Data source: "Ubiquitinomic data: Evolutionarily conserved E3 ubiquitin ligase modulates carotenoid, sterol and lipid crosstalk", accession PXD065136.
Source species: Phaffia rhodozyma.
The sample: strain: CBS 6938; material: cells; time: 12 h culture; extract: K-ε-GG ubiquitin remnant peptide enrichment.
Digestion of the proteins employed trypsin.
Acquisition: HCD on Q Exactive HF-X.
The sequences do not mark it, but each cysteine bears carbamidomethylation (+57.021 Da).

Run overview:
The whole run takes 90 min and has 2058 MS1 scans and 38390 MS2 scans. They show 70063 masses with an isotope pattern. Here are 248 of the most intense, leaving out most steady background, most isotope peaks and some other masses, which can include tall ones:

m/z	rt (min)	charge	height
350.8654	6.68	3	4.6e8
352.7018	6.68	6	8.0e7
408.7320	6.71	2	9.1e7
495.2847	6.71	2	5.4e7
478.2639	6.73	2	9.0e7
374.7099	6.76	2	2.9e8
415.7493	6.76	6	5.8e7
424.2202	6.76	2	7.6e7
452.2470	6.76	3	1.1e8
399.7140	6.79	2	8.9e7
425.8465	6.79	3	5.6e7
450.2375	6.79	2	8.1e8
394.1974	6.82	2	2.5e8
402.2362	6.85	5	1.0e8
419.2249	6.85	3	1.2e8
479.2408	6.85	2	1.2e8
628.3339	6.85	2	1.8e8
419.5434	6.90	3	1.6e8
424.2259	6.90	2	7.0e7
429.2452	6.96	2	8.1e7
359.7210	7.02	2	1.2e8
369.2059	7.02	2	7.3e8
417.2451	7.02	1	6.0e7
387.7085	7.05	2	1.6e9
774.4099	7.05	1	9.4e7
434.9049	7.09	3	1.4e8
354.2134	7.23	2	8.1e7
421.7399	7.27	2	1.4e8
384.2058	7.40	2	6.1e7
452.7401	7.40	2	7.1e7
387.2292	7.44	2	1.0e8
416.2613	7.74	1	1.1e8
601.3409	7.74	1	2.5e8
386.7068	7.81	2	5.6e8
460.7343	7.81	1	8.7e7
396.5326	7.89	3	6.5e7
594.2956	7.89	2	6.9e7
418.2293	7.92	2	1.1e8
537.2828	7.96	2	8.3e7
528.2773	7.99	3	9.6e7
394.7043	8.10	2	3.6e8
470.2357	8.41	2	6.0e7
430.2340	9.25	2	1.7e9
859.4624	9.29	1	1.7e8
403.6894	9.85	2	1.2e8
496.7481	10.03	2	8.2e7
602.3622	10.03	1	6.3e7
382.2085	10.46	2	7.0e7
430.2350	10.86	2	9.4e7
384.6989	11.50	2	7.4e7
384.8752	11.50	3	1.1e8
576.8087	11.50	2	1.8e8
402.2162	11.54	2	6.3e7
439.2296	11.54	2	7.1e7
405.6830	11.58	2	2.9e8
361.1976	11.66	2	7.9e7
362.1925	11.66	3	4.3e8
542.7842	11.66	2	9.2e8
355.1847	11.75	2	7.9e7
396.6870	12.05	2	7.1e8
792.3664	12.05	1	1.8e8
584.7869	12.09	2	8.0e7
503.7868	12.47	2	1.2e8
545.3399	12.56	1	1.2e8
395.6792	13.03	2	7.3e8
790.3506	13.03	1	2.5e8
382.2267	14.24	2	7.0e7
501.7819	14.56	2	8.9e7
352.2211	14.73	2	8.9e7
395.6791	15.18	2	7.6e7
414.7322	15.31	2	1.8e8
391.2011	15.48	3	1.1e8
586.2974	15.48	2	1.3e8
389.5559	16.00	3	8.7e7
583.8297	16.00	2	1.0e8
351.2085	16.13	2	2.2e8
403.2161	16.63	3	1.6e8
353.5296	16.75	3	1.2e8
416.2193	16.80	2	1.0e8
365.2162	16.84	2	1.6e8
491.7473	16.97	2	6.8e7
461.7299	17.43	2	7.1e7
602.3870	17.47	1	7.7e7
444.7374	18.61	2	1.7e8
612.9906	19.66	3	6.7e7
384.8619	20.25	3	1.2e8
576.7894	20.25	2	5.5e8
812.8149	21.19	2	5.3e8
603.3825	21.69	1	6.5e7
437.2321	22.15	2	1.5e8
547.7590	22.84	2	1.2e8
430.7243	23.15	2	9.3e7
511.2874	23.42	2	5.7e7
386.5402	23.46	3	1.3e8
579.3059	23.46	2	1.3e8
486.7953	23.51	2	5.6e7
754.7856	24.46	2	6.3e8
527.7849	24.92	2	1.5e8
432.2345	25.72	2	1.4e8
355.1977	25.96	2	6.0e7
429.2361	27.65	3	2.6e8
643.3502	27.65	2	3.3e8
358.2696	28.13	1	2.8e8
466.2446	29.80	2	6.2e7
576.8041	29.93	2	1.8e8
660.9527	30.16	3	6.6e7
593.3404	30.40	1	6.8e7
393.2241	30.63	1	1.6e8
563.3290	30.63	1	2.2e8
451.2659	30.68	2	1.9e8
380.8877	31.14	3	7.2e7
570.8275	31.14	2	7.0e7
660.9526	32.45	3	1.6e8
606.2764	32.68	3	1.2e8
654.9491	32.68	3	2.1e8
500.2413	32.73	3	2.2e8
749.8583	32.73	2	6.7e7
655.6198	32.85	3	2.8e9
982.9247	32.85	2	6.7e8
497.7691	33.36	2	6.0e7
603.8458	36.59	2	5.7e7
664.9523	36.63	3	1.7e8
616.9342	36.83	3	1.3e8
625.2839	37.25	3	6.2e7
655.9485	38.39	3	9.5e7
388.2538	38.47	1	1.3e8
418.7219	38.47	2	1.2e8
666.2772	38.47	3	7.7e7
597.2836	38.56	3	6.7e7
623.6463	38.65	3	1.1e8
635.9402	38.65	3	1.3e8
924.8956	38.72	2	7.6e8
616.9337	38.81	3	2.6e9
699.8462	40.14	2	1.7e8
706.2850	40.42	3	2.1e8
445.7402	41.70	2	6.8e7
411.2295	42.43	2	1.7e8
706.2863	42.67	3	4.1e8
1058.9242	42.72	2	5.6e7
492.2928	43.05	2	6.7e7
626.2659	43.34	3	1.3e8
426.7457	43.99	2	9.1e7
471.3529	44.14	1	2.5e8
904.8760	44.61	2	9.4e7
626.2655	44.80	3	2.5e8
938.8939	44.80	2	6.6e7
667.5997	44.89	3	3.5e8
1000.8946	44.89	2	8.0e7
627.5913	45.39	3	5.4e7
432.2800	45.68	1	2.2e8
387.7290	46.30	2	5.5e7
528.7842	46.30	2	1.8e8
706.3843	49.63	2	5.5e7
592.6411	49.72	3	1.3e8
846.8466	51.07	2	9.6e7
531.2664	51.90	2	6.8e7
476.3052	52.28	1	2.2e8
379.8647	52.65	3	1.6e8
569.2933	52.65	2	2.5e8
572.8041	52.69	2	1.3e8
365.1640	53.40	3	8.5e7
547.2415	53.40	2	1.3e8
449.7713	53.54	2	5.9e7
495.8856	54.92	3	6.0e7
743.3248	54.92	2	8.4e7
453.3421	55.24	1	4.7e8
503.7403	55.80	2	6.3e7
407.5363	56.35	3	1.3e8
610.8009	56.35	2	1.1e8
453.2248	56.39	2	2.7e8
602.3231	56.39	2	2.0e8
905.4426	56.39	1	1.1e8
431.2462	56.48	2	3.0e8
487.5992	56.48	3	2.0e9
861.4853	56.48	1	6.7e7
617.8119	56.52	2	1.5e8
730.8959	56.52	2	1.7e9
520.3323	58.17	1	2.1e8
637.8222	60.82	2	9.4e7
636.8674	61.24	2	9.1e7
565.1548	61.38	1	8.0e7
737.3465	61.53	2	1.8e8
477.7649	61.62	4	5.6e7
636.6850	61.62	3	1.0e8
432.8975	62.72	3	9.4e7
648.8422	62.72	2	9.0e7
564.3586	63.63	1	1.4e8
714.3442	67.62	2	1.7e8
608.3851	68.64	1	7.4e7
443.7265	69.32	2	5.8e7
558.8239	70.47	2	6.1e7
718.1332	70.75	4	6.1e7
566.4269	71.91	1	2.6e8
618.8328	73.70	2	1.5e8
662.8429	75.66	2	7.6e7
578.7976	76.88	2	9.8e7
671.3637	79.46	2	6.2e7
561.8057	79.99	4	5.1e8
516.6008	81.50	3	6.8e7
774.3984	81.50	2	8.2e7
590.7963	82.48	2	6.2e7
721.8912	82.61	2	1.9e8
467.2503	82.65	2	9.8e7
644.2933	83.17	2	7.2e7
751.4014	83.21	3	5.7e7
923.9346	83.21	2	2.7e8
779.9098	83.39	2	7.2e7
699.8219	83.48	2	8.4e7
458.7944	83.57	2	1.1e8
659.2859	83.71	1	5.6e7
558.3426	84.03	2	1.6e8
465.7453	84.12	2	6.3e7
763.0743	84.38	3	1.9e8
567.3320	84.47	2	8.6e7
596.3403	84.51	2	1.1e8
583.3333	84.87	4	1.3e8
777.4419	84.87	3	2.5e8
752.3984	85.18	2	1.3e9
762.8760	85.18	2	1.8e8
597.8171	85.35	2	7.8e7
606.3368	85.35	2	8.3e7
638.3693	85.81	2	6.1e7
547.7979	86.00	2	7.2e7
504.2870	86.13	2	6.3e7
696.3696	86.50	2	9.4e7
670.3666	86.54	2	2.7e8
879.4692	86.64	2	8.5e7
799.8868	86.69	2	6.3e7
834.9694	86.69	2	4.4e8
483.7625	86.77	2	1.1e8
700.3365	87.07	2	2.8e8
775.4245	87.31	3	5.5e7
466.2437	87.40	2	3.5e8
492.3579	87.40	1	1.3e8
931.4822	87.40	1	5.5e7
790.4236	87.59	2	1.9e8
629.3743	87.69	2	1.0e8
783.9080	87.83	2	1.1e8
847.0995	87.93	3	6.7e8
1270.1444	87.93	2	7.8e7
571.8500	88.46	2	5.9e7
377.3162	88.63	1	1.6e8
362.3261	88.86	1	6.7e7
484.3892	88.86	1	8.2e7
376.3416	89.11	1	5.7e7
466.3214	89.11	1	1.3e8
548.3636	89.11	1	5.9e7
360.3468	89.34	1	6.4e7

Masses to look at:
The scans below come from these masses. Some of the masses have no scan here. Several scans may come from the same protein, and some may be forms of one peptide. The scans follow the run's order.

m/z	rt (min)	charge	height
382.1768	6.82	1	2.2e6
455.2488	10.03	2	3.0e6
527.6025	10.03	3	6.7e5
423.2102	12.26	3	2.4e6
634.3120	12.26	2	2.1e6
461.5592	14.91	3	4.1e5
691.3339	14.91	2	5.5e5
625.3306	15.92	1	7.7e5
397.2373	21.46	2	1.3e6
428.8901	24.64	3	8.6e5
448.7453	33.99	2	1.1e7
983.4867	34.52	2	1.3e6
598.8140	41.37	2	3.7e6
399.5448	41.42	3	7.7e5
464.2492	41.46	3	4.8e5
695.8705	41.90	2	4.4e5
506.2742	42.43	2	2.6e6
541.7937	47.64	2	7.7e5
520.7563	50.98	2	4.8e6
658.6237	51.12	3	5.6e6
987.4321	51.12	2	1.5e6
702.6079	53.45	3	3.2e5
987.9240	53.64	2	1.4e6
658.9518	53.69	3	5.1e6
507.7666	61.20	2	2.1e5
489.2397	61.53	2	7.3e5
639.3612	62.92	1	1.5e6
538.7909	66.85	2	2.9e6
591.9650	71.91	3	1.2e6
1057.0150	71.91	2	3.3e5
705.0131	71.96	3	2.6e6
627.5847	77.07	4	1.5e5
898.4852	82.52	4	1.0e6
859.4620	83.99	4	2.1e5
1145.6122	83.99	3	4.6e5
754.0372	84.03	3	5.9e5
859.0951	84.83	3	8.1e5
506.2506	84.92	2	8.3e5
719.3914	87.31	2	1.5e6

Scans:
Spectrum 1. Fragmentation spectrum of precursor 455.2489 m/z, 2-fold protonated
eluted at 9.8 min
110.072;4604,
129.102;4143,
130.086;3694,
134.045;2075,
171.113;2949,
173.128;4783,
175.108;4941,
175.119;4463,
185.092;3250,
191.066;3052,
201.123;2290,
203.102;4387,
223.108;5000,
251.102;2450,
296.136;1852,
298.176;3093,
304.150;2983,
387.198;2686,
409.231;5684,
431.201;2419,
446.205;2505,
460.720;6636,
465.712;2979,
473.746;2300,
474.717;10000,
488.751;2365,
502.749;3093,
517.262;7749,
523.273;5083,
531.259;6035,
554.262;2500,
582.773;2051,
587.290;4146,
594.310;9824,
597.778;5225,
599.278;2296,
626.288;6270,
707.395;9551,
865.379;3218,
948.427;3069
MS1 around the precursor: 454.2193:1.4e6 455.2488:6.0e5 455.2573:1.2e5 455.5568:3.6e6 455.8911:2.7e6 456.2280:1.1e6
Proposed sequence: TTLANPHR
Confidence in the match: 99%
Ion assignments:
ion	m/z
Imm-H	110.072
a2	175.108
y1	175.119
b2-H2O	185.092
b2	203.102
b3-H2O	298.176
y3	409.231
y4	523.273
y5	594.310
y6	707.395

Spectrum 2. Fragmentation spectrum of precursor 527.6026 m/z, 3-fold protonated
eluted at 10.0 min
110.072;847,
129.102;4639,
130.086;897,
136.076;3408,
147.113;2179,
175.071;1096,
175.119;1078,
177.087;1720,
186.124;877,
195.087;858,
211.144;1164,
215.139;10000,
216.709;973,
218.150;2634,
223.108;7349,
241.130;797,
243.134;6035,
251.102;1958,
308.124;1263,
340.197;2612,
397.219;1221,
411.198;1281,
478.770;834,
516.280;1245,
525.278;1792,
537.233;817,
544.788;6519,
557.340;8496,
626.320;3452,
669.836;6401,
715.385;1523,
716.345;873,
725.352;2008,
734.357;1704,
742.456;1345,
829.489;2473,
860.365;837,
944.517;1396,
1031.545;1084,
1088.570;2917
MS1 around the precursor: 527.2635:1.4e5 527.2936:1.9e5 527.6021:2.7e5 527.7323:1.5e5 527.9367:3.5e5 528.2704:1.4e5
Proposed sequence: IESYGSDSGKPK(gg)AK
Confidence in the match: 98%
Ion assignments:
ion	m/z
y1-H2O	129.102
y1-NH3	130.086
Imm-Y	136.076
y1	147.113
int GK	186.124
a2	215.139
y2	218.150
int SY-CO	223.108
b2	243.134
int SY	251.102
int SYG	308.124
int PK(gg)	340.197
y9^2	516.280
y10^2	544.788
y4	557.340
y11^2	626.320
y12^2	669.836
y13-H2O^2	725.352
y13^2	734.357
y6	742.456
y7	829.489
y8	944.517
y9	1031.545
y10	1088.570

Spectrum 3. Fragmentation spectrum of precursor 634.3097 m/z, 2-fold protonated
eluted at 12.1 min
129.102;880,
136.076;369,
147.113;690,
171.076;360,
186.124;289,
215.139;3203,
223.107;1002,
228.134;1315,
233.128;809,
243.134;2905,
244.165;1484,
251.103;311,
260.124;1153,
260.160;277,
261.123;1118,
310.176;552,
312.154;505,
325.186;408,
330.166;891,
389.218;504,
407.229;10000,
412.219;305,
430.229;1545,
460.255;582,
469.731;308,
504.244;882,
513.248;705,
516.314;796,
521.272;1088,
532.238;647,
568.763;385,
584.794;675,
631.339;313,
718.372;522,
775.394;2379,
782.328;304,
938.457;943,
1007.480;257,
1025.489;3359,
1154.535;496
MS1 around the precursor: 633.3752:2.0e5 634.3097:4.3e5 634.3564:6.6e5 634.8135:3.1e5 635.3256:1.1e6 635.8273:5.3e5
Compared with scan 2, the neutral mass is about 313.18 Da lighter. Recurring here: that scan's b2 and y1. Moved by the same mass: that scan's y4 to 244.165 (y2 here), y7 to 516.314 (y5 here), y8 to 631.339 (y6 here), y9 to 718.372 (y7 here), y10 to 775.394 (y8 here).
Proposed sequence: IESYGSDSGKPK
Confidence in the match: 99%
Ion assignments:
ion	m/z
y1-H2O	129.102
Imm-Y	136.076
y1	147.113
int GK	186.124
a2	215.139
int SY-CO	223.107
b2	243.134
y2	244.165
int SY	251.103
b3-H2O	312.154
b3	330.166
y9^2	469.731
y10-H2O^2	504.244
y10^2	513.248
y5	516.314
b5-H2O	532.238
y11-H2O^2	568.763
y6	631.339
y7	718.372
y8	775.394
y9	938.457
y10-H2O	1007.480
y10	1025.489
y11	1154.535

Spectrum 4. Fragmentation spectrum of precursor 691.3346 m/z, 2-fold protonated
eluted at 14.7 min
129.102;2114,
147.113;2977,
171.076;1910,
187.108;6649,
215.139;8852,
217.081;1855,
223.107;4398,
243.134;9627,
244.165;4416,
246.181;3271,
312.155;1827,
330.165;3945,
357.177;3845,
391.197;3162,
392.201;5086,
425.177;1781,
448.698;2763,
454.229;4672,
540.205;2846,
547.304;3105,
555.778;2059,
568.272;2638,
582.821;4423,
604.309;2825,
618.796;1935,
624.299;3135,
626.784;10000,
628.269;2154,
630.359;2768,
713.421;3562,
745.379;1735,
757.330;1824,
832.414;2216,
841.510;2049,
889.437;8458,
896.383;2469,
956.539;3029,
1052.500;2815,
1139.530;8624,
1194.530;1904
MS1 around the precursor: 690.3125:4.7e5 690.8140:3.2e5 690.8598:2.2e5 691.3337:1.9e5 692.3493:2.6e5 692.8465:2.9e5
Compared with scan 3, this peptide measures about 114.05 Da heavier. Recurring here: scan 3's b2, b3, y1 and y2. Moved by the same mass: scan 3's y5 to 630.359, y6 to 745.379, y7 to 832.414, y8 to 889.437, y9 to 1052.500.
Proposed sequence: IESYGSDSGK(gg)PK
Confidence in the match: 99%
Ion assignments:
ion	m/z
y1-H2O	129.102
y1	147.113
a2	215.139
b2	243.134
y2	244.165
b3-H2O	312.155
b3	330.165
y5	630.359
y6	745.379
y7	832.414
y8	889.437
y9	1052.500
y10	1139.530

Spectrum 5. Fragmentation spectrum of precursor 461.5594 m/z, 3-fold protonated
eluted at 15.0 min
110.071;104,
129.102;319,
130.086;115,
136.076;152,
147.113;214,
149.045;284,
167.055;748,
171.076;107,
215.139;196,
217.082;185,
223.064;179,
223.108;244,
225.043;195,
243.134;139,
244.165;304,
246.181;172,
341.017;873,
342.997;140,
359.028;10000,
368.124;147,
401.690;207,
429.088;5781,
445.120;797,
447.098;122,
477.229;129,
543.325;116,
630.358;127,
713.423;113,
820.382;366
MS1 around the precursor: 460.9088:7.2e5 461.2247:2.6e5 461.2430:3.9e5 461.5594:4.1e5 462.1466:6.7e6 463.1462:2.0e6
Proposed sequence: IESYGSDSGK(gg)PK selected as M+1
Confidence in the match: 90%
Ion assignments:
ion	m/z
y1-H2O	129.102
y1-NH3	130.086
Imm-Y	136.076
y1	147.113
a2	215.139
b2	243.134
y2	244.165
y4	543.325
y5	630.358

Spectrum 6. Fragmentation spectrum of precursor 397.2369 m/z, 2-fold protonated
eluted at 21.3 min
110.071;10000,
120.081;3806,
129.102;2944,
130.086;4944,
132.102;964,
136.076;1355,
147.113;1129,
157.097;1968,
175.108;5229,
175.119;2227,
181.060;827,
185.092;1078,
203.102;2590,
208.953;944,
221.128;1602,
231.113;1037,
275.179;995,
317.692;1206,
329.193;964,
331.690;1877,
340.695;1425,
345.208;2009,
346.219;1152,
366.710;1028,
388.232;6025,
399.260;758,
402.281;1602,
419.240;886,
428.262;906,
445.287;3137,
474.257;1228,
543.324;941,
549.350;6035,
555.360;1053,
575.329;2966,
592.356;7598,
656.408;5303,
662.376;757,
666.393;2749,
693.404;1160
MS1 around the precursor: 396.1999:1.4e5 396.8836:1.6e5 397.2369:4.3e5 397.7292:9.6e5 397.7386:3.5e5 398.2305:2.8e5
Proposed sequence: HTRPGLL
Confidence in the match: 95%
Ion assignments:
ion	m/z
Imm-H	110.071
y1	132.102
b6^2	331.690
parent-H2O^2	388.232
y4	399.260
b4-H2O	474.257
y5	555.360
y6	656.408
b6	662.376

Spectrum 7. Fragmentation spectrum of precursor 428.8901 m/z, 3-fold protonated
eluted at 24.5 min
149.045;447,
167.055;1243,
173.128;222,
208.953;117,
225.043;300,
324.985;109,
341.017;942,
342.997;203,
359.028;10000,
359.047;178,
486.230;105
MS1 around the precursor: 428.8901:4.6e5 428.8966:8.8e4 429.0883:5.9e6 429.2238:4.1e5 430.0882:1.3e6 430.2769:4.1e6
Proposed sequence: TVLHEGSDGTIR
Confidence in the match: 60%
Ion assignments:
ion	m/z
a2	173.128
y9^2	486.230

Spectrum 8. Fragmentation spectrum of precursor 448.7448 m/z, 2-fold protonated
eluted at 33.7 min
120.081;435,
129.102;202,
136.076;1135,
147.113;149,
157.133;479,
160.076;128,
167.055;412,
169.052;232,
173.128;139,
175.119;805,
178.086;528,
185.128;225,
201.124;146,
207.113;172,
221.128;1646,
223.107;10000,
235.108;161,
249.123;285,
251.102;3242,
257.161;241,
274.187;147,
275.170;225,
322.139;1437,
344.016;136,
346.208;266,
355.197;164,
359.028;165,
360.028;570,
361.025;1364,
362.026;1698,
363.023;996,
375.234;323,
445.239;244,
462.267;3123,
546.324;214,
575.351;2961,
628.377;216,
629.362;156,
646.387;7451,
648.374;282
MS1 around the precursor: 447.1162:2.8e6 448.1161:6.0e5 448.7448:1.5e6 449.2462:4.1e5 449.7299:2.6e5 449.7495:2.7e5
Proposed sequence: SYAISTVR
Confidence in the match: 99%
Ion assignments:
ion	m/z
Imm-Y	136.076
int AI-CO	157.133
int IS-CO	173.128
y1	175.119
int AI	185.128
int IS	201.124
int YA-CO	207.113
a2	223.107
int YA	235.108
b2	251.102
y2-NH3	257.161
y2	274.187
b3	322.139
y3	375.234
y4-NH3	445.239
y4	462.267
y5	575.351
y6-H2O	628.377
y6-NH3	629.362
y6	646.387

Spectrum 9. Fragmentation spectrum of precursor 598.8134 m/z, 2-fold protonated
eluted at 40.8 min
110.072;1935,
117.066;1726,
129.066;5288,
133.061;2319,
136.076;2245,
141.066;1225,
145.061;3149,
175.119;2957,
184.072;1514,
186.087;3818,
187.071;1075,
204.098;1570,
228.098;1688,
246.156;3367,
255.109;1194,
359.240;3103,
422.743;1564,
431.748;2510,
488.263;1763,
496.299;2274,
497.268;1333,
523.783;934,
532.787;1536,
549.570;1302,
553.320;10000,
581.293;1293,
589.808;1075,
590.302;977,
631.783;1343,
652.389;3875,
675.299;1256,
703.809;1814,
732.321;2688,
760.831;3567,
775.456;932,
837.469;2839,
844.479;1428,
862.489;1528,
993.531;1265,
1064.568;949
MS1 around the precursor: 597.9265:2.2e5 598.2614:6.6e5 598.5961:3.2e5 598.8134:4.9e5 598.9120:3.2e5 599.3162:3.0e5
Proposed sequence: HTRPGLLSMAN
Confidence in the match: 75%
Ion assignments:
ion	m/z
Imm-H	110.072
y1	133.061
y2-H2O	186.087
y2-NH3	187.071
y2	204.098
b8-H2O^2	422.743
b8^2	431.748
b9-H2O^2	488.263
b9^2	497.268
b10-H2O^2	523.783
b10^2	532.787
parent-H2O^2	589.808
parent-NH3^2	590.302
b7	775.456
b8-H2O	844.479
b8	862.489
b9	993.531
b10	1064.568

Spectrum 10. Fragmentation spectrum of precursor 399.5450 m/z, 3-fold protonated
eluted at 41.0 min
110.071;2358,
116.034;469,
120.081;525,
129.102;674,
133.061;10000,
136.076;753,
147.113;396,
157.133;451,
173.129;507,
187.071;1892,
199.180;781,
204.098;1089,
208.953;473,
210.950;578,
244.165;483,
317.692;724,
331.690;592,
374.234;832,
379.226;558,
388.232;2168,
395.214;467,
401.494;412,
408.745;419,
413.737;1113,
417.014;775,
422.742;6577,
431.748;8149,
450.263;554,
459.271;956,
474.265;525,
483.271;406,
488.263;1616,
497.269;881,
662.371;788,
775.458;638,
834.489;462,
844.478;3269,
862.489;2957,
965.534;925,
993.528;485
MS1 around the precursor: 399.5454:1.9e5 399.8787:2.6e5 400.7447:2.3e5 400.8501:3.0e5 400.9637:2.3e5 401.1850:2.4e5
Proposed sequence: HTRPGLLSMAN
Confidence in the match: 99%
Ion assignments:
ion	m/z
Imm-H	110.071
y1-NH3	116.034
y1	133.061
y2-NH3	187.071
y2	204.098
b6^2	331.690
b7-H2O^2	379.226
b7^2	388.232
b3	395.214
b8-H2O^2	422.742
b8^2	431.748
b9-H2O^2	488.263
b9^2	497.269
b6	662.371
b7	775.458
a8	834.489
b8-H2O	844.478
b8	862.489
a9	965.534
b9	993.528

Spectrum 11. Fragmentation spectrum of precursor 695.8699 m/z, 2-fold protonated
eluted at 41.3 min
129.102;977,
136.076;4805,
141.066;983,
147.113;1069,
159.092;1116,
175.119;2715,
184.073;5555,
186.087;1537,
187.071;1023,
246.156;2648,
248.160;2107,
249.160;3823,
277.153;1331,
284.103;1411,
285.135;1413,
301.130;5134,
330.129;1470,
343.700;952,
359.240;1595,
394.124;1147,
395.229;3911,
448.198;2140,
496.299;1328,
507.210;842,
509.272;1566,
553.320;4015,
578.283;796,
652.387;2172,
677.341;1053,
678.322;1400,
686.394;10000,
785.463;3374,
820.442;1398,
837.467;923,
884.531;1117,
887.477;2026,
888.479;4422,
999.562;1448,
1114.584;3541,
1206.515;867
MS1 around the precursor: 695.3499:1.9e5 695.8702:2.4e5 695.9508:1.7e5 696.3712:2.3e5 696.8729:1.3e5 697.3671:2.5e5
Proposed sequence: LYDDVVPK(gg)TAR
Confidence in the match: 99%
Ion assignments:
ion	m/z
Imm-Y	136.076
y1	175.119
y2	246.156
a2	249.160
b2	277.153
int DDV	330.129
y5^2	343.700
int YDD	394.124
b4	507.210
y5	686.394
y6	785.463
y7	884.531
y8	999.562
y9	1114.584

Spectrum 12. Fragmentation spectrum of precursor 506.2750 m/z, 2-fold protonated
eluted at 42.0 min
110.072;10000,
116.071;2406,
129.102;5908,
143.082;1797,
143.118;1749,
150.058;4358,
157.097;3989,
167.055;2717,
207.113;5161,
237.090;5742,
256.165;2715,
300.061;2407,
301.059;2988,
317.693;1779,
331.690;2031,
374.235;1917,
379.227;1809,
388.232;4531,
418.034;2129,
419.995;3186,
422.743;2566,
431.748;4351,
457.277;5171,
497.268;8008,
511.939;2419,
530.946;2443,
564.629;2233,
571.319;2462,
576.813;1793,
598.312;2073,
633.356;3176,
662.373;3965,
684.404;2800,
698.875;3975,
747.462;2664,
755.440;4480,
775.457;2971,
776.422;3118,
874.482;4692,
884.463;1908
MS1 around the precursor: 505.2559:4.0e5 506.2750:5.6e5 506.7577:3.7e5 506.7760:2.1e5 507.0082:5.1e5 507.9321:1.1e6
Compared with scan 10, this peptide measures about 185.08 Da lighter. Shared peaks include that scan's b6, b6^2, b7, b7^2 and b8^2.
Proposed sequence: HTRPGLLSM
Confidence in the match: 95%
Ion assignments:
ion	m/z
Imm-H	110.072
y1	150.058
y2	237.090
b6^2	331.690
b7-H2O^2	379.227
b7^2	388.232
b8-H2O^2	422.743
b8^2	431.748
parent-H2O^2	497.268
b6	662.373
a7	747.462
b7	775.457
y8	874.482

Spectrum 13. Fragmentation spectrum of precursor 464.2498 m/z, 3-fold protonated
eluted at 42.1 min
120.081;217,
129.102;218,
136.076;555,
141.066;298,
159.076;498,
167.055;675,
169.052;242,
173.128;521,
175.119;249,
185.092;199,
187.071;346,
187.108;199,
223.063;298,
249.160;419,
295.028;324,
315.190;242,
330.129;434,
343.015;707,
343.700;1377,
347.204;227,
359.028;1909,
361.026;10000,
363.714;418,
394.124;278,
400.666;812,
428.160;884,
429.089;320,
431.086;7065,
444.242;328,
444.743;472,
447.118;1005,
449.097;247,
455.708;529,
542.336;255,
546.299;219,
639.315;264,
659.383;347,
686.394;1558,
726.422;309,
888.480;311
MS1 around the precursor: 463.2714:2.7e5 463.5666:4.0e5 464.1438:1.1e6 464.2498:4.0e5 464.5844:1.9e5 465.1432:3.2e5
Same neutral mass as scan 11, in a different charge state. Shared peaks include scan 11's y1, y5 and y5^2.
Proposed sequence: LYDDVVPK(gg)TAR
Confidence in the match: 90%
Ion assignments:
ion	m/z
Imm-Y	136.076
y1	175.119
a2	249.160
y5^2	343.700
y3	347.204
y5	686.394

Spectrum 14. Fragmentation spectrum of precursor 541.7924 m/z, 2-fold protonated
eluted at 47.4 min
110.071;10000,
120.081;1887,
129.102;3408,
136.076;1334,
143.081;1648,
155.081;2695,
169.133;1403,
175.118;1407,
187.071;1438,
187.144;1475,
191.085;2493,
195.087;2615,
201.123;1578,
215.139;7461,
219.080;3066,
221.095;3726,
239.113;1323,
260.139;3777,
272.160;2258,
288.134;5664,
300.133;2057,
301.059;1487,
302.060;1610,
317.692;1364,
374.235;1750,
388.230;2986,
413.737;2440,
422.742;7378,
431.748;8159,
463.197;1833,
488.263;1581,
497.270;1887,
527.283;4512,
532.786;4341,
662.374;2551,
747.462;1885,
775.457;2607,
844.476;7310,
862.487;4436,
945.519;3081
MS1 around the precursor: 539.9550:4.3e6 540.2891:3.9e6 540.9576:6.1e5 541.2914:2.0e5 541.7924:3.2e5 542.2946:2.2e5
Compared with scan 12, this peptide measures about 71.03 Da heavier. The peaks in common include scan 12's b6, b7, b7^2 and b8^2. Moved by the same mass: that scan's y1 to 221.095 (y2 here), y8 to 945.519 (y9 here).
Proposed sequence: HTRPGLLSMA
Confidence in the match: 98%
Ion assignments:
ion	m/z
Imm-H	110.071
int PG	155.081
int SM-CO	191.085
int LS	201.123
int SM	219.080
y2	221.095
b2	239.113
b7^2	388.230
y8-H2O^2	413.737
y8^2	422.742
b8^2	431.748
b9-H2O^2	488.263
b9^2	497.270
parent-H2O^2	532.786
b6	662.374
a7	747.462
b7	775.457
y8	844.476
b8	862.487
y9	945.519

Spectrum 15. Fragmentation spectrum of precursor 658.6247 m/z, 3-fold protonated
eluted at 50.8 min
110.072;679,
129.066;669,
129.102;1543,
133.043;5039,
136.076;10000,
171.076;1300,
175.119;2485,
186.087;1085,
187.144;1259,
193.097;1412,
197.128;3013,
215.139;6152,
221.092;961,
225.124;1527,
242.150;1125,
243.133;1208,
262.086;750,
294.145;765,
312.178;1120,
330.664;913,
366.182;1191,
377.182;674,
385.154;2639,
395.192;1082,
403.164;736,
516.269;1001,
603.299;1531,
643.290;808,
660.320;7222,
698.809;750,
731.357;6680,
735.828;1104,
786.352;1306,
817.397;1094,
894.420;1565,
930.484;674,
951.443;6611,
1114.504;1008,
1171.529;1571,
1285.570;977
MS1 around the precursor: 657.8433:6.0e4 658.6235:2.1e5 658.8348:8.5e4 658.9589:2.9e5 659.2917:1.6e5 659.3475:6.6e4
Proposed sequence: ELCTGQNGYGYAGSGFHR
Confidence in the match: 99%
Ion assignments:
ion	m/z
Imm-H	110.072
int AG	129.066
Imm-C(cam)	133.043
Imm-Y	136.076
y1	175.119
int GQ	186.087
int GY-CO	193.097
a2	215.139
int GY	221.092
b2-H2O	225.124
b2	243.133
int CT	262.086
y2	312.178
y6^2	330.664
y7^2	366.182
b3-H2O	385.154
b3	403.164
y4	516.269
y5	603.299
y12^2	643.290
y6	660.320
y13-NH3^2	698.809
y7	731.357
y14^2	735.828
y15^2	786.352
y8	894.420
y9	951.443
y10	1114.504
y11	1171.529
y12	1285.570

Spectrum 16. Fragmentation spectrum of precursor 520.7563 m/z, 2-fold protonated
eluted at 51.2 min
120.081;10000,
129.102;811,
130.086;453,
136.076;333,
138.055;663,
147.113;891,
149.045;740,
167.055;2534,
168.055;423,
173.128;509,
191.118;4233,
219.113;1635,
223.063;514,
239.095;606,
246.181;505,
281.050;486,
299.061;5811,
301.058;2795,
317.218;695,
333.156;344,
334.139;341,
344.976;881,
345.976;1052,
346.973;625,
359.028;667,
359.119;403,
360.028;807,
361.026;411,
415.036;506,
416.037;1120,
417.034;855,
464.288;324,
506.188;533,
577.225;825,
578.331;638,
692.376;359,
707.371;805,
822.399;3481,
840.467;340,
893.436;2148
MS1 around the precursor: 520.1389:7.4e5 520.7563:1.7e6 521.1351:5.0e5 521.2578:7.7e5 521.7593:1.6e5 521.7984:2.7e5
Proposed sequence: FADENFAVK
Confidence in the match: 99%
Ion assignments:
ion	m/z
Imm-F	120.081
y1-H2O	129.102
y1-NH3	130.086
y1	147.113
a2	191.118
b2	219.113
y2	246.181
y3	317.218
int NFA	333.156
b3	334.139
int DEN	359.119
y4	464.288
int DENF	506.188
b5	577.225
y5	578.331
y6	707.371
y7	822.399
y8	893.436

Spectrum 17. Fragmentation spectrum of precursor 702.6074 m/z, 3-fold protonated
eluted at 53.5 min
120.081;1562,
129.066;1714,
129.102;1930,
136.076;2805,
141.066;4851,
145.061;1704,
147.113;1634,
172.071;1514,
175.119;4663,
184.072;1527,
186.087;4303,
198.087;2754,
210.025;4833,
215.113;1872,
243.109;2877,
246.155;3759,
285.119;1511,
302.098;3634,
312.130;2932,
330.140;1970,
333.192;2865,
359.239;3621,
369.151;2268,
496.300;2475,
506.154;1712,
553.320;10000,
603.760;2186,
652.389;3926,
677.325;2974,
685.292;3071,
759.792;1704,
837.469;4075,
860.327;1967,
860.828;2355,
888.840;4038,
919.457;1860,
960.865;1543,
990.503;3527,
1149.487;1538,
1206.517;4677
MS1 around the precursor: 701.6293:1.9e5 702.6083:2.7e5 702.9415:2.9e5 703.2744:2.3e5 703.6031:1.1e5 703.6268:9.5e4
Proposed sequence: no reliable match

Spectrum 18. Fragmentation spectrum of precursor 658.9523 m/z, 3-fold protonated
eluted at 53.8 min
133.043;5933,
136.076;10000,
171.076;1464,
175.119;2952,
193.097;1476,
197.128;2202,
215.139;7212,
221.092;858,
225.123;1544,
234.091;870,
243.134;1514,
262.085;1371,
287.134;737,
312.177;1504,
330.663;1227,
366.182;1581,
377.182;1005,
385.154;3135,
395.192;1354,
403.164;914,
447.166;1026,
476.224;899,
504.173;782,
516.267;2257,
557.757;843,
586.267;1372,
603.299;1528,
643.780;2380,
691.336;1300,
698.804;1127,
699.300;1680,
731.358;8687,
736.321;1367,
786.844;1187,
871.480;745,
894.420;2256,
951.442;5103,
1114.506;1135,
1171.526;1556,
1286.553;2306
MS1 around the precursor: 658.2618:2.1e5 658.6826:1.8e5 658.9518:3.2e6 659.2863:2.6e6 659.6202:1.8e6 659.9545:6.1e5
Relative to scan 15, the neutral mass is about 0.98 Da heavier. Recurring here: scan 15's y5, y6^2, y7, y7^2, y8, y9, y10 and y11. Moved by the same mass, divided by the ion's charge: scan 15's y12 to 1286.553, y12^2 to 643.780, y14^2 to 736.321, y15^2 to 786.844.
Proposed sequence: ELCTGQN(deam)GYGYAGSGFHR
Confidence in the match: 99%
Ion assignments:
ion	m/z
Imm-C(cam)	133.043
Imm-Y	136.076
y1	175.119
int GY-CO	193.097
a2	215.139
int GY	221.092
b2-H2O	225.123
int CT-CO	234.091
b2	243.134
int CT	262.085
int TGQ	287.134
y2	312.177
y6^2	330.663
y7^2	366.182
b3-H2O	385.154
b3	403.164
int CTGQ	447.166
y9^2	476.224
y4	516.267
y10^2	557.757
y11^2	586.267
y5	603.299
y12^2	643.780
y13-H2O^2	698.804
y13-NH3^2	699.300
y7	731.358
y14^2	736.321
y15^2	786.844
y8	894.420
y9	951.442
y10	1114.506
y11	1171.526
y12	1286.553

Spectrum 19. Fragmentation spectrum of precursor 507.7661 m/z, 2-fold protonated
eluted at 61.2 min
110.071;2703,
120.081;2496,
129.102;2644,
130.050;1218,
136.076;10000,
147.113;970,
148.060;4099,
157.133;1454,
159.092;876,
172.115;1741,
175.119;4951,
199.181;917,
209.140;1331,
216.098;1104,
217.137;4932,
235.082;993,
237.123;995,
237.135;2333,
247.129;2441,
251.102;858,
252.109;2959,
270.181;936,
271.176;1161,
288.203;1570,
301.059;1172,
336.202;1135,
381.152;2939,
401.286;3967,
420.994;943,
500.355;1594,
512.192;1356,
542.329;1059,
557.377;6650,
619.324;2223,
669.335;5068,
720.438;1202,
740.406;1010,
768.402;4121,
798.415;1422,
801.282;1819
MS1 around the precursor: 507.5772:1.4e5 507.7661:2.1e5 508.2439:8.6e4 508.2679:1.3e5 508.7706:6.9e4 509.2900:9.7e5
Proposed sequence: HVVFGEVVE
Confidence in the match: 99%
Ion assignments:
ion	m/z
Imm-H	110.071
Imm-F	120.081
y1-H2O	130.050
y1	148.060
a2	209.140
b2	237.135
y2	247.129
b3	336.202
b6	669.335
a7	740.406
b7	768.402

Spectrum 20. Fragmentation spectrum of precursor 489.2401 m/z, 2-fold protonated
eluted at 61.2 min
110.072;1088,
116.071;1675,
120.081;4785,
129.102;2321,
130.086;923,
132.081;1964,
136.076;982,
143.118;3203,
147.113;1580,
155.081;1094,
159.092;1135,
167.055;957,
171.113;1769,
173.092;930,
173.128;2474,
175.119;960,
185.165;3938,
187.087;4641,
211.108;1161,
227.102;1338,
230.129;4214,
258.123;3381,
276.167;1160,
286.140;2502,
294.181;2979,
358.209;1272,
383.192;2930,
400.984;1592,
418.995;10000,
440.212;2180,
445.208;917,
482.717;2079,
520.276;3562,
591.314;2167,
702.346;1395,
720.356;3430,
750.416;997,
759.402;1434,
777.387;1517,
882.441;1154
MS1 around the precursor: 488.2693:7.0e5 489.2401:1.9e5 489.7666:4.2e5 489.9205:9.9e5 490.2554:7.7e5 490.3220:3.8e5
Proposed sequence: AWEAPEFK
Confidence in the match: 99%
Ion assignments:
ion	m/z
Imm-F	120.081
y1-H2O	129.102
y1-NH3	130.086
y1	147.113
Imm-W	159.092
a2	230.129
b2	258.123
y2	294.181
y7-NH3^2	445.208
y4	520.276
y5	591.314
y6-H2O	702.346
y6	720.356

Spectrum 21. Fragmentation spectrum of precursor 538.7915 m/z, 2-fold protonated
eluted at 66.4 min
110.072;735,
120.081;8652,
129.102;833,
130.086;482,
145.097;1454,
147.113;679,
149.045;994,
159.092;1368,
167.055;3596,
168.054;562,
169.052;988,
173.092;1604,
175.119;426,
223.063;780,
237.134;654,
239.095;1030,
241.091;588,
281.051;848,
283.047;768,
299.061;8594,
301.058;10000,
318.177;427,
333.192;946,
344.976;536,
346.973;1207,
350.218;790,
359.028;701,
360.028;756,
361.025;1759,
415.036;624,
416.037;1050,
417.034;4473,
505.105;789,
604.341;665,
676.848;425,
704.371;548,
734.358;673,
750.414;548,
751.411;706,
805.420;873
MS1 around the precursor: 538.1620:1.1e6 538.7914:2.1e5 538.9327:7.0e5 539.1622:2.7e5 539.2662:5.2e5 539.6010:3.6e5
Proposed sequence: TAVTSWLNGK
Confidence in the match: 85%
Ion assignments:
ion	m/z
y1-H2O	129.102
y1-NH3	130.086
a2	145.097
y1	147.113
Imm-W	159.092
b2	173.092
y3	318.177
y6	704.371
y7	805.420

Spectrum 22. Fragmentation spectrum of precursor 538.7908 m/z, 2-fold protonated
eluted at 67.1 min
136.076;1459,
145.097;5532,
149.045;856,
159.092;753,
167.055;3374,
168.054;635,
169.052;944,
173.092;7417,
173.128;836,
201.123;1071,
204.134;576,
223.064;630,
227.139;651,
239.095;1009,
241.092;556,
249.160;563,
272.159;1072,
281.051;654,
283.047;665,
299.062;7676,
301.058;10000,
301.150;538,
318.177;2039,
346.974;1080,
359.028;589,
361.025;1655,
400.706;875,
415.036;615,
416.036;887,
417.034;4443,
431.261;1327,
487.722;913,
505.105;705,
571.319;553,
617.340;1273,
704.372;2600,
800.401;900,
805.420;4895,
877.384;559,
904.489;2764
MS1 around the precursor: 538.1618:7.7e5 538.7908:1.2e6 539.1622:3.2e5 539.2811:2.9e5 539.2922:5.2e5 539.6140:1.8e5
Same precursor as scan 21. Recurring here: that scan's b2, y3, y6 and y7.
Proposed sequence: TAVTSWLNGK
Confidence in the match: 99%
Ion assignments:
ion	m/z
a2	145.097
Imm-W	159.092
b2	173.092
int VT-CO	173.128
int VT	201.123
y2	204.134
b3	272.159
y3-NH3	301.150
y3	318.177
y4	431.261
y5	617.340
y6	704.372
y7	805.420
y8	904.489

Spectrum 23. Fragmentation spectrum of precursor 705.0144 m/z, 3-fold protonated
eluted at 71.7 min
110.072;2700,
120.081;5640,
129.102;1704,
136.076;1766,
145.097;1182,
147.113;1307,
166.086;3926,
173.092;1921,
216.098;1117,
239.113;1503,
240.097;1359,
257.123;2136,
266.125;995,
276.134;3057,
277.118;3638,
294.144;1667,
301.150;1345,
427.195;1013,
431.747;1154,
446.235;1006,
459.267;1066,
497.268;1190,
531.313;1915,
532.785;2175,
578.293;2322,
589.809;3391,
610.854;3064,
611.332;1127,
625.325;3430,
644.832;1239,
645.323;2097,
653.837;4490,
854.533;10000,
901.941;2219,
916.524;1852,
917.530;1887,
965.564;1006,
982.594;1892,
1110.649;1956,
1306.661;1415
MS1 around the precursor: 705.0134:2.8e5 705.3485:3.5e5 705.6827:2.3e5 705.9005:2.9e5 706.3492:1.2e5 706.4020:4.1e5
Relative to scan 14, the neutral mass is about 1030.45 Da heavier. Shared peaks include scan 14's b2, b8^2 and b9^2.
Proposed sequence: HTRPGLLSMANAGPGTNGSQF
Confidence in the match: 90%
Ion assignments:
ion	m/z
Imm-H	110.072
Imm-F	120.081
y1	166.086
int TN	216.098
b2	239.113
int ANA	257.123
y2-H2O	276.134
y2-NH3	277.118
y2	294.144
int PGTNG	427.195
b8^2	431.747
b9^2	497.268
b10^2	532.785
b11^2	589.809
b12^2	625.325
b13-H2O^2	644.832
b13-NH3^2	645.323
b13^2	653.837
b13	1306.661

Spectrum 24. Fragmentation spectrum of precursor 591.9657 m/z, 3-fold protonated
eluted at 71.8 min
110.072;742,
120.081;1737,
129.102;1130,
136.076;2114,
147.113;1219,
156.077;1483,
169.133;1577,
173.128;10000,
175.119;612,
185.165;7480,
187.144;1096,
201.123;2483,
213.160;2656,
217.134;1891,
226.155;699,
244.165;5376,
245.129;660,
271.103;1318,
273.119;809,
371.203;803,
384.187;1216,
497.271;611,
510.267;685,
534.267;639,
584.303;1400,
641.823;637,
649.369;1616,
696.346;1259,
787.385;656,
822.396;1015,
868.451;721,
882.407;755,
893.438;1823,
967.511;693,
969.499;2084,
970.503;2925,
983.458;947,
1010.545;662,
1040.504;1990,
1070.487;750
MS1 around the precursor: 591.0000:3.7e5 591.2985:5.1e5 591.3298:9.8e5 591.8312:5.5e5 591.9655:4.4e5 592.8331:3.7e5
Compared with scan 16, this peptide measures about 733.38 Da heavier. The peaks in common include scan 16's y1, y7 and y8.
Proposed sequence: SIYGAK(gg)FADENFAVK
Confidence in the match: 99%
Ion assignments:
ion	m/z
Imm-F	120.081
y1-H2O	129.102
Imm-Y	136.076
y1	147.113
a2	173.128
b2	201.123
int GAK(gg)	371.203
int YGAK(gg)	534.267
y10^2	641.823
y13^2	787.385
y7	822.396
y8	893.438
y9	1040.504
Likely co-fragmented peptide: LVTGNLSIIDH [z=2] - y1 156.077, b2 213.160, y2 271.103, y3 384.187, y4 497.271, y5 584.303, y8 868.451, y9 969.499

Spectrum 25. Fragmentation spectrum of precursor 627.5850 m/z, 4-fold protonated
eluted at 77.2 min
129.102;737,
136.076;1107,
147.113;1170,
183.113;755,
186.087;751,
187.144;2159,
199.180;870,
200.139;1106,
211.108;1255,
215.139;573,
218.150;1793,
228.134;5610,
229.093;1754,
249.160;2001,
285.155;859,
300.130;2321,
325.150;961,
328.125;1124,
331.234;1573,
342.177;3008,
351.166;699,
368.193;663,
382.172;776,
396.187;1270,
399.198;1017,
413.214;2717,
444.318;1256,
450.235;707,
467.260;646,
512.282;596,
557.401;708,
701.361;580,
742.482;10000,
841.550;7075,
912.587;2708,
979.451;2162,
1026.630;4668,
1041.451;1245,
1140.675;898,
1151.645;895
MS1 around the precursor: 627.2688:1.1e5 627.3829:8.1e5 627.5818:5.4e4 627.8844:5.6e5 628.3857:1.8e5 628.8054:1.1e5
Proposed sequence: unidentified
Some peaks fit a peptide that may have been co-isolated: INNAVGQILLAK [z=2] - y1 147.113, y2 218.150, b2 228.134, y3 331.234, b3 342.177, b4 413.214, y4 444.318, b5 512.282, y5 557.401, y7 742.482, y8 841.550, y9 912.587, y10 1026.630, y11 1140.675

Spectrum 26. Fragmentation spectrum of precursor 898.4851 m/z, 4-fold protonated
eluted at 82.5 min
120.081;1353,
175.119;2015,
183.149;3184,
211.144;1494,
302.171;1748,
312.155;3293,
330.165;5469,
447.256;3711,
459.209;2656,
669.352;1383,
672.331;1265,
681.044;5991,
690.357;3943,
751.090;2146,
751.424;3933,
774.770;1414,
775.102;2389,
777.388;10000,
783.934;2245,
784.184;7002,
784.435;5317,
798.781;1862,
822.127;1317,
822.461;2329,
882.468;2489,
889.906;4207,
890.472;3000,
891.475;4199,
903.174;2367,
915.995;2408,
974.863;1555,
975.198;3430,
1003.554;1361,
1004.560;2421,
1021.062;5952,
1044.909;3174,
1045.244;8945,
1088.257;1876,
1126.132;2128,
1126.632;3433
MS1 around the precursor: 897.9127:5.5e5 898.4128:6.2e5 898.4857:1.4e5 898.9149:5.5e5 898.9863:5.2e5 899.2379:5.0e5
Proposed sequence: (ac)-SSIEPISEK(gg)AAAPIPLPTSSRPTPTTYTPLRR
Confidence in the match: 90%
Ion assignments:
ion	m/z
y1	175.119
a3	302.171
b3-H2O	312.155
b3	330.165
b4	459.209
int PISEK(gg)	669.352
y18^3	681.044
y20^3	751.090
y20^3+i	751.424
y21^3	774.770
y21^3+i	775.102
y23^3	822.127
y23^3+i	822.461
y16^2	915.995
y26^3	974.863
y26^3+i	975.198
y18^2	1021.062
y28^3	1044.909
y28^3+i	1045.244
y20^2	1126.132
y20^2+i	1126.632

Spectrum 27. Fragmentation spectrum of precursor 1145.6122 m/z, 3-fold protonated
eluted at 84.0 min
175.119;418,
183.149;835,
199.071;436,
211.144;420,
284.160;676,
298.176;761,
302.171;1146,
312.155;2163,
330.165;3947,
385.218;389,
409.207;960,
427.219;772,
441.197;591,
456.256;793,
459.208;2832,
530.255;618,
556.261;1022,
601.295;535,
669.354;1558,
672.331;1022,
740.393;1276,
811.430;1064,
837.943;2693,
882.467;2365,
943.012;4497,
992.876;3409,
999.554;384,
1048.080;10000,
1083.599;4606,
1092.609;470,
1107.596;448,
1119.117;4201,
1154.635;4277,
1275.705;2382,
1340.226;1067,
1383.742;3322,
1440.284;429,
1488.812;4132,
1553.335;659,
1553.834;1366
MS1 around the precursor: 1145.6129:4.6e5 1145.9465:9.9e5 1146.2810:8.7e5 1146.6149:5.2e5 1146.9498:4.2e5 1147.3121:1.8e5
Relative to scan 26, the neutral mass is about 156.10 Da lighter. The peaks in common include scan 26's b3, b4 and y1. Moved by the same mass, divided by the ion's charge: scan 26's y16^2 to 837.943 (y15^2 here), y18^2 to 943.012 (y17^2 here), y20^2 to 1048.080 (y19^2 here).
Proposed sequence: (ac)-SSIEPISEK(gg)AAAPIPLPTSSRPTPTTYTPLR
Confidence in the match: 90%
Ion assignments:
ion	m/z
y1	175.119
int PI-CO	183.149
b2-H2O	199.071
int PI	211.144
int PIS	298.176
a3	302.171
b3-H2O	312.155
b3	330.165
int K(gg)AA	385.218
int SIEP	427.219
b4-H2O	441.197
int K(gg)AAA	456.256
b4	459.208
int SEK(gg)A	530.255
b5	556.261
int PISEK(gg)	669.354
int PISEK(gg)A	740.393
y15^2	837.943
y17^2	943.012
y18^2	999.554
y19^2	1048.080
y20^2	1083.599
y21^2	1119.117
y22^2	1154.635
y23^2	1275.705
y24^2	1340.226
y25^2	1383.742
y26^2	1440.284
y27^2	1488.812
y28^2	1553.335
y28^2+i	1553.834

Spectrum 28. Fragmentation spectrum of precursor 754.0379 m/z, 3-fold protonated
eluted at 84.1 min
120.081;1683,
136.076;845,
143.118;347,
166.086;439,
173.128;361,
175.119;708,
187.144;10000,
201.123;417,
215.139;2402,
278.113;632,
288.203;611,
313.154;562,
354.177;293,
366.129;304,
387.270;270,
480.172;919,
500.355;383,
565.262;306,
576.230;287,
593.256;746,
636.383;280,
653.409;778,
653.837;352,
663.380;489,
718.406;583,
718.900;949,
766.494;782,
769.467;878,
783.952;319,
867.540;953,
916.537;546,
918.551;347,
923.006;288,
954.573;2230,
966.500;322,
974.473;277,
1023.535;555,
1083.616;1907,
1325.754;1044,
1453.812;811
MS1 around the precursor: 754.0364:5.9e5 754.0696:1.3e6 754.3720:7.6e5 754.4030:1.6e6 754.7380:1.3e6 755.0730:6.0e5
Proposed sequence: HTRPGLLSMANAGPGTNGSQFF
Confidence in the match: 60%
Ion assignments:
ion	m/z
Imm-F	120.081
y1	166.086
y2	313.154
b13^2	653.837
b20^2	974.473

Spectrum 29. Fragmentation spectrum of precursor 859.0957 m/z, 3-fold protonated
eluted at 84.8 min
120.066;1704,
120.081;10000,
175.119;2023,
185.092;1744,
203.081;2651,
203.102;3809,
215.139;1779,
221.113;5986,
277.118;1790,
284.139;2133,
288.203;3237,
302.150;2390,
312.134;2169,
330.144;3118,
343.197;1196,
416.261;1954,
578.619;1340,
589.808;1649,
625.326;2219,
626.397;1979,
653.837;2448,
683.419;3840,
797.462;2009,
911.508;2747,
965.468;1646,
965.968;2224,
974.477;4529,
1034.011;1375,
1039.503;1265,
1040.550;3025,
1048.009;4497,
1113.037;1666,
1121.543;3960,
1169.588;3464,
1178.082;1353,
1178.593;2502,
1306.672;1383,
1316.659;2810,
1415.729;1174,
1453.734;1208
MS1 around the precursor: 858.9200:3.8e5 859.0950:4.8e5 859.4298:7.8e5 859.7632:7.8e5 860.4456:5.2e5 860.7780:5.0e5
Compared with scan 23, this peptide measures about 462.24 Da heavier. Recurring here: scan 23's b11^2, b12^2, b13 and b13^2.
Proposed sequence: HTRPGLLSMANAGPGTNGSQFFITT
Confidence in the match: 90%
Ion assignments:
ion	m/z
y1	120.066
Imm-F	120.081
y2-H2O	203.102
int IT	215.139
y2	221.113
b11^2	589.808
b12^2	625.326
b13^2	653.837
b20-H2O^2	965.468
b20-NH3^2	965.968
b20^2	974.477
b21-NH3^2	1039.503
b21^2	1048.009
b22-NH3^2	1113.037
b22^2	1121.543
b23^2	1178.082
b23^2+i	1178.593
b13	1306.672

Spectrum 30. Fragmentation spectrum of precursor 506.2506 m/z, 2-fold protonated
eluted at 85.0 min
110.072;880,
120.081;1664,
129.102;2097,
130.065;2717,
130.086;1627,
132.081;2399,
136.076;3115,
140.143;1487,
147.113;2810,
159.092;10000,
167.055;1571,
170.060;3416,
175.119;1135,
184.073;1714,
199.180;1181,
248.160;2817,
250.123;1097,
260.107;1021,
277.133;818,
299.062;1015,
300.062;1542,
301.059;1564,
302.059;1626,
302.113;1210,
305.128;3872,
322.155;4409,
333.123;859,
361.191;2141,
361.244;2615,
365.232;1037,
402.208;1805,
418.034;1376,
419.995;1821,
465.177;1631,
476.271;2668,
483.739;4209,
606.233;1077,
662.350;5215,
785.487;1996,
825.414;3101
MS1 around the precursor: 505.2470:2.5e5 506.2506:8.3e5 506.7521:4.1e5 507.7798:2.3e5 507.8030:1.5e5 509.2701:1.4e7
Proposed sequence: WYWDLTK
Confidence in the match: 99%
Ion assignments:
ion	m/z
y1-H2O	129.102
y1-NH3	130.086
Imm-Y	136.076
y1	147.113
Imm-W	159.092
y2	248.160
int WD	302.113
a2	322.155
y3	361.244
int YWD	465.177
y4	476.271
y5	662.350
y6	825.414

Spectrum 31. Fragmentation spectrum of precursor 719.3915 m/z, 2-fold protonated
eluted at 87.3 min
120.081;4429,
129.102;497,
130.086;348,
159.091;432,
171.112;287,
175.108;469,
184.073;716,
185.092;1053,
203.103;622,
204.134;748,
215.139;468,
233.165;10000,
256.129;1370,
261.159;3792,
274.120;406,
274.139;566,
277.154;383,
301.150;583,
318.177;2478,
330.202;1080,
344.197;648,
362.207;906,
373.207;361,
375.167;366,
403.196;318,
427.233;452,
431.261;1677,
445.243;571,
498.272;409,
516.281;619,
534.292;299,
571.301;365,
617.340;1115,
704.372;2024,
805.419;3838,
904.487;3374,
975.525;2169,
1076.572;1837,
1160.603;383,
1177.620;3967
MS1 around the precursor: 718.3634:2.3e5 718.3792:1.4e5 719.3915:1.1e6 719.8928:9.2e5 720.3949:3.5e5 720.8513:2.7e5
Relative to scan 21, this peptide measures about 361.20 Da heavier. Recurring here: scan 21's y3, y6 and y7. Shifted by that mass: scan 21's b2 to 534.292 (b5 here).
Proposed sequence: FITTAVTSWLNGK
Confidence in the match: 99%
Ion assignments:
ion	m/z
Imm-F	120.081
y1-H2O	129.102
y1-NH3	130.086
Imm-W	159.091
int AV	171.112
int TT-CO	175.108
int TT-H2O	185.092
int TT	203.103
y2	204.134
int IT	215.139
a2	233.165
int TTA-H2O	256.129
b2	261.159
int SW	274.120
int TTA	274.139
y3-NH3	301.150
y3	318.177
b3-H2O	344.197
b3	362.207
int TTAV	373.207
int TSW	375.167
y4	431.261
b4-H2O	445.243
b5-H2O	516.281
b5	534.292
y5	617.340
y6	704.372
y7	805.419
y8	904.487
y9	975.525
y10	1076.572
y11-NH3	1160.603
y11	1177.620

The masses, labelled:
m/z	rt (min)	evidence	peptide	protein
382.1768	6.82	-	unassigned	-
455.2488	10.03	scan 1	TTLANPHR	Carboxypeptidase s (A0A0F7ST41)
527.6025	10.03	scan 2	IESYGSDSGKPK(gg)AK	Peptidyl-prolyl cis-trans isomerase (A0A0F7SEU3)
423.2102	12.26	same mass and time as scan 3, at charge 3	IESYGSDSGKPK	Peptidyl-prolyl cis-trans isomerase (A0A0F7SEU3)
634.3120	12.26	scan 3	IESYGSDSGKPK	Peptidyl-prolyl cis-trans isomerase (A0A0F7SEU3)
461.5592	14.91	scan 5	IESYGSDSGK(gg)PK selected as M+1	Peptidyl-prolyl cis-trans isomerase (A0A0F7SEU3)
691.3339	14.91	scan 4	IESYGSDSGK(gg)PK	Peptidyl-prolyl cis-trans isomerase (A0A0F7SEU3)
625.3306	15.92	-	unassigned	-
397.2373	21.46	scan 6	HTRPGLL	Peptidyl-prolyl cis-trans isomerase (A0A0F7SEU3)
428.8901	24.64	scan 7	TVLHEGSDGTIR (uncertain)	Carboxypeptidase s (A0A0F7ST41), if the peptide is right
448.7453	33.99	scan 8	SYAISTVR	Uncharacterized protein (A0A0F7ST54)
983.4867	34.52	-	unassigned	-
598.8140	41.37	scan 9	HTRPGLLSMAN (uncertain)	Peptidyl-prolyl cis-trans isomerase (A0A0F7SEU3), if the peptide is right
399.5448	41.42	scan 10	HTRPGLLSMAN	Peptidyl-prolyl cis-trans isomerase (A0A0F7SEU3)
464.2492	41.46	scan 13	LYDDVVPK(gg)TAR	Peptidyl-prolyl cis-trans isomerase (A0A0F7SEU3)
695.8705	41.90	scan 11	LYDDVVPK(gg)TAR	Peptidyl-prolyl cis-trans isomerase (A0A0F7SEU3)
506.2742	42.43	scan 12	HTRPGLLSM	Peptidyl-prolyl cis-trans isomerase (A0A0F7SEU3)
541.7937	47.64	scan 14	HTRPGLLSMA	Peptidyl-prolyl cis-trans isomerase (A0A0F7SEU3)
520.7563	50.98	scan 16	FADENFAVK	Peptidyl-prolyl cis-trans isomerase (A0A0F7SEU3)
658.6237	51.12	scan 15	ELCTGQNGYGYAGSGFHR	Peptidyl-prolyl cis-trans isomerase (A0A0F7SEU3)
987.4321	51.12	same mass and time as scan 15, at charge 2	ELCTGQNGYGYAGSGFHR	Peptidyl-prolyl cis-trans isomerase (A0A0F7SEU3)
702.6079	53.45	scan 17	unassigned	-
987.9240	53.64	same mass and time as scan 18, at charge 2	ELCTGQN(deam)GYGYAGSGFHR	Peptidyl-prolyl cis-trans isomerase (A0A0F7SEU3)
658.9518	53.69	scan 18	ELCTGQN(deam)GYGYAGSGFHR	Peptidyl-prolyl cis-trans isomerase (A0A0F7SEU3)
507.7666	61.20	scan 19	HVVFGEVVE	Peptidyl-prolyl cis-trans isomerase (A0A0F7SEU3)
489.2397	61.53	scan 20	AWEAPEFK	Uncharacterized protein (A0A0F7ST54)
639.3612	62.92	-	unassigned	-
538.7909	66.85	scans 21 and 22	TAVTSWLNGK	Peptidyl-prolyl cis-trans isomerase (A0A0F7SEU3)
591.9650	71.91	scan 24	SIYGAK(gg)FADENFAVK	Peptidyl-prolyl cis-trans isomerase (A0A0F7SEU3)
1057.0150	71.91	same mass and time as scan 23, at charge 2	HTRPGLLSMANAGPGTNGSQF	Peptidyl-prolyl cis-trans isomerase (A0A0F7SEU3)
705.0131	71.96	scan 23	HTRPGLLSMANAGPGTNGSQF	Peptidyl-prolyl cis-trans isomerase (A0A0F7SEU3)
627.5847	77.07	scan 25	unassigned	-
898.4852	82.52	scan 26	(ac)-SSIEPISEK(gg)AAAPIPLPTSSRPTPTTYTPLRR	Carboxypeptidase s (A0A0F7ST41)
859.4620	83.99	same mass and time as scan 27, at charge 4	(ac)-SSIEPISEK(gg)AAAPIPLPTSSRPTPTTYTPLR	Carboxypeptidase s (A0A0F7ST41)
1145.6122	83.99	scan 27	(ac)-SSIEPISEK(gg)AAAPIPLPTSSRPTPTTYTPLR	Carboxypeptidase s (A0A0F7ST41)
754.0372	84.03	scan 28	HTRPGLLSMANAGPGTNGSQFF (uncertain)	Peptidyl-prolyl cis-trans isomerase (A0A0F7SEU3), if the peptide is right
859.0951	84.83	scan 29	HTRPGLLSMANAGPGTNGSQFFITT	Peptidyl-prolyl cis-trans isomerase (A0A0F7SEU3)
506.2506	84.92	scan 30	WYWDLTK	Carboxypeptidase s (A0A0F7ST41)
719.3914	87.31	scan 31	FITTAVTSWLNGK	Peptidyl-prolyl cis-trans isomerase (A0A0F7SEU3)

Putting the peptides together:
- Scans 1, 26, 27 and 30: 4 peptides of Carboxypeptidase s (A0A0F7ST41, Phaffia rhodozyma). These scans cover residues 2-33, 154-161 and 538-544 of its 595 residues. Scan 7 may belong here too.
- Scans 2, 3, 4, 5, 6, 10, 11, 12, 13, 14, 15, 16, 18, 19, 21, 22, 23, 24, 29 and 31: 15 peptides of Peptidyl-prolyl cis-trans isomerase (A0A0F7SEU3, Phaffia rhodozyma). These scans cover residues 22-32, 36-53, 75-132 and 140-153 of its 162 residues. Scans 9 and 28 may belong here too.
- Scans 8 and 20: 2 peptides of Uncharacterized protein (A0A0F7ST54, Phaffia rhodozyma). These scans cover residues 76-83 and 90-97 of its 176 residues.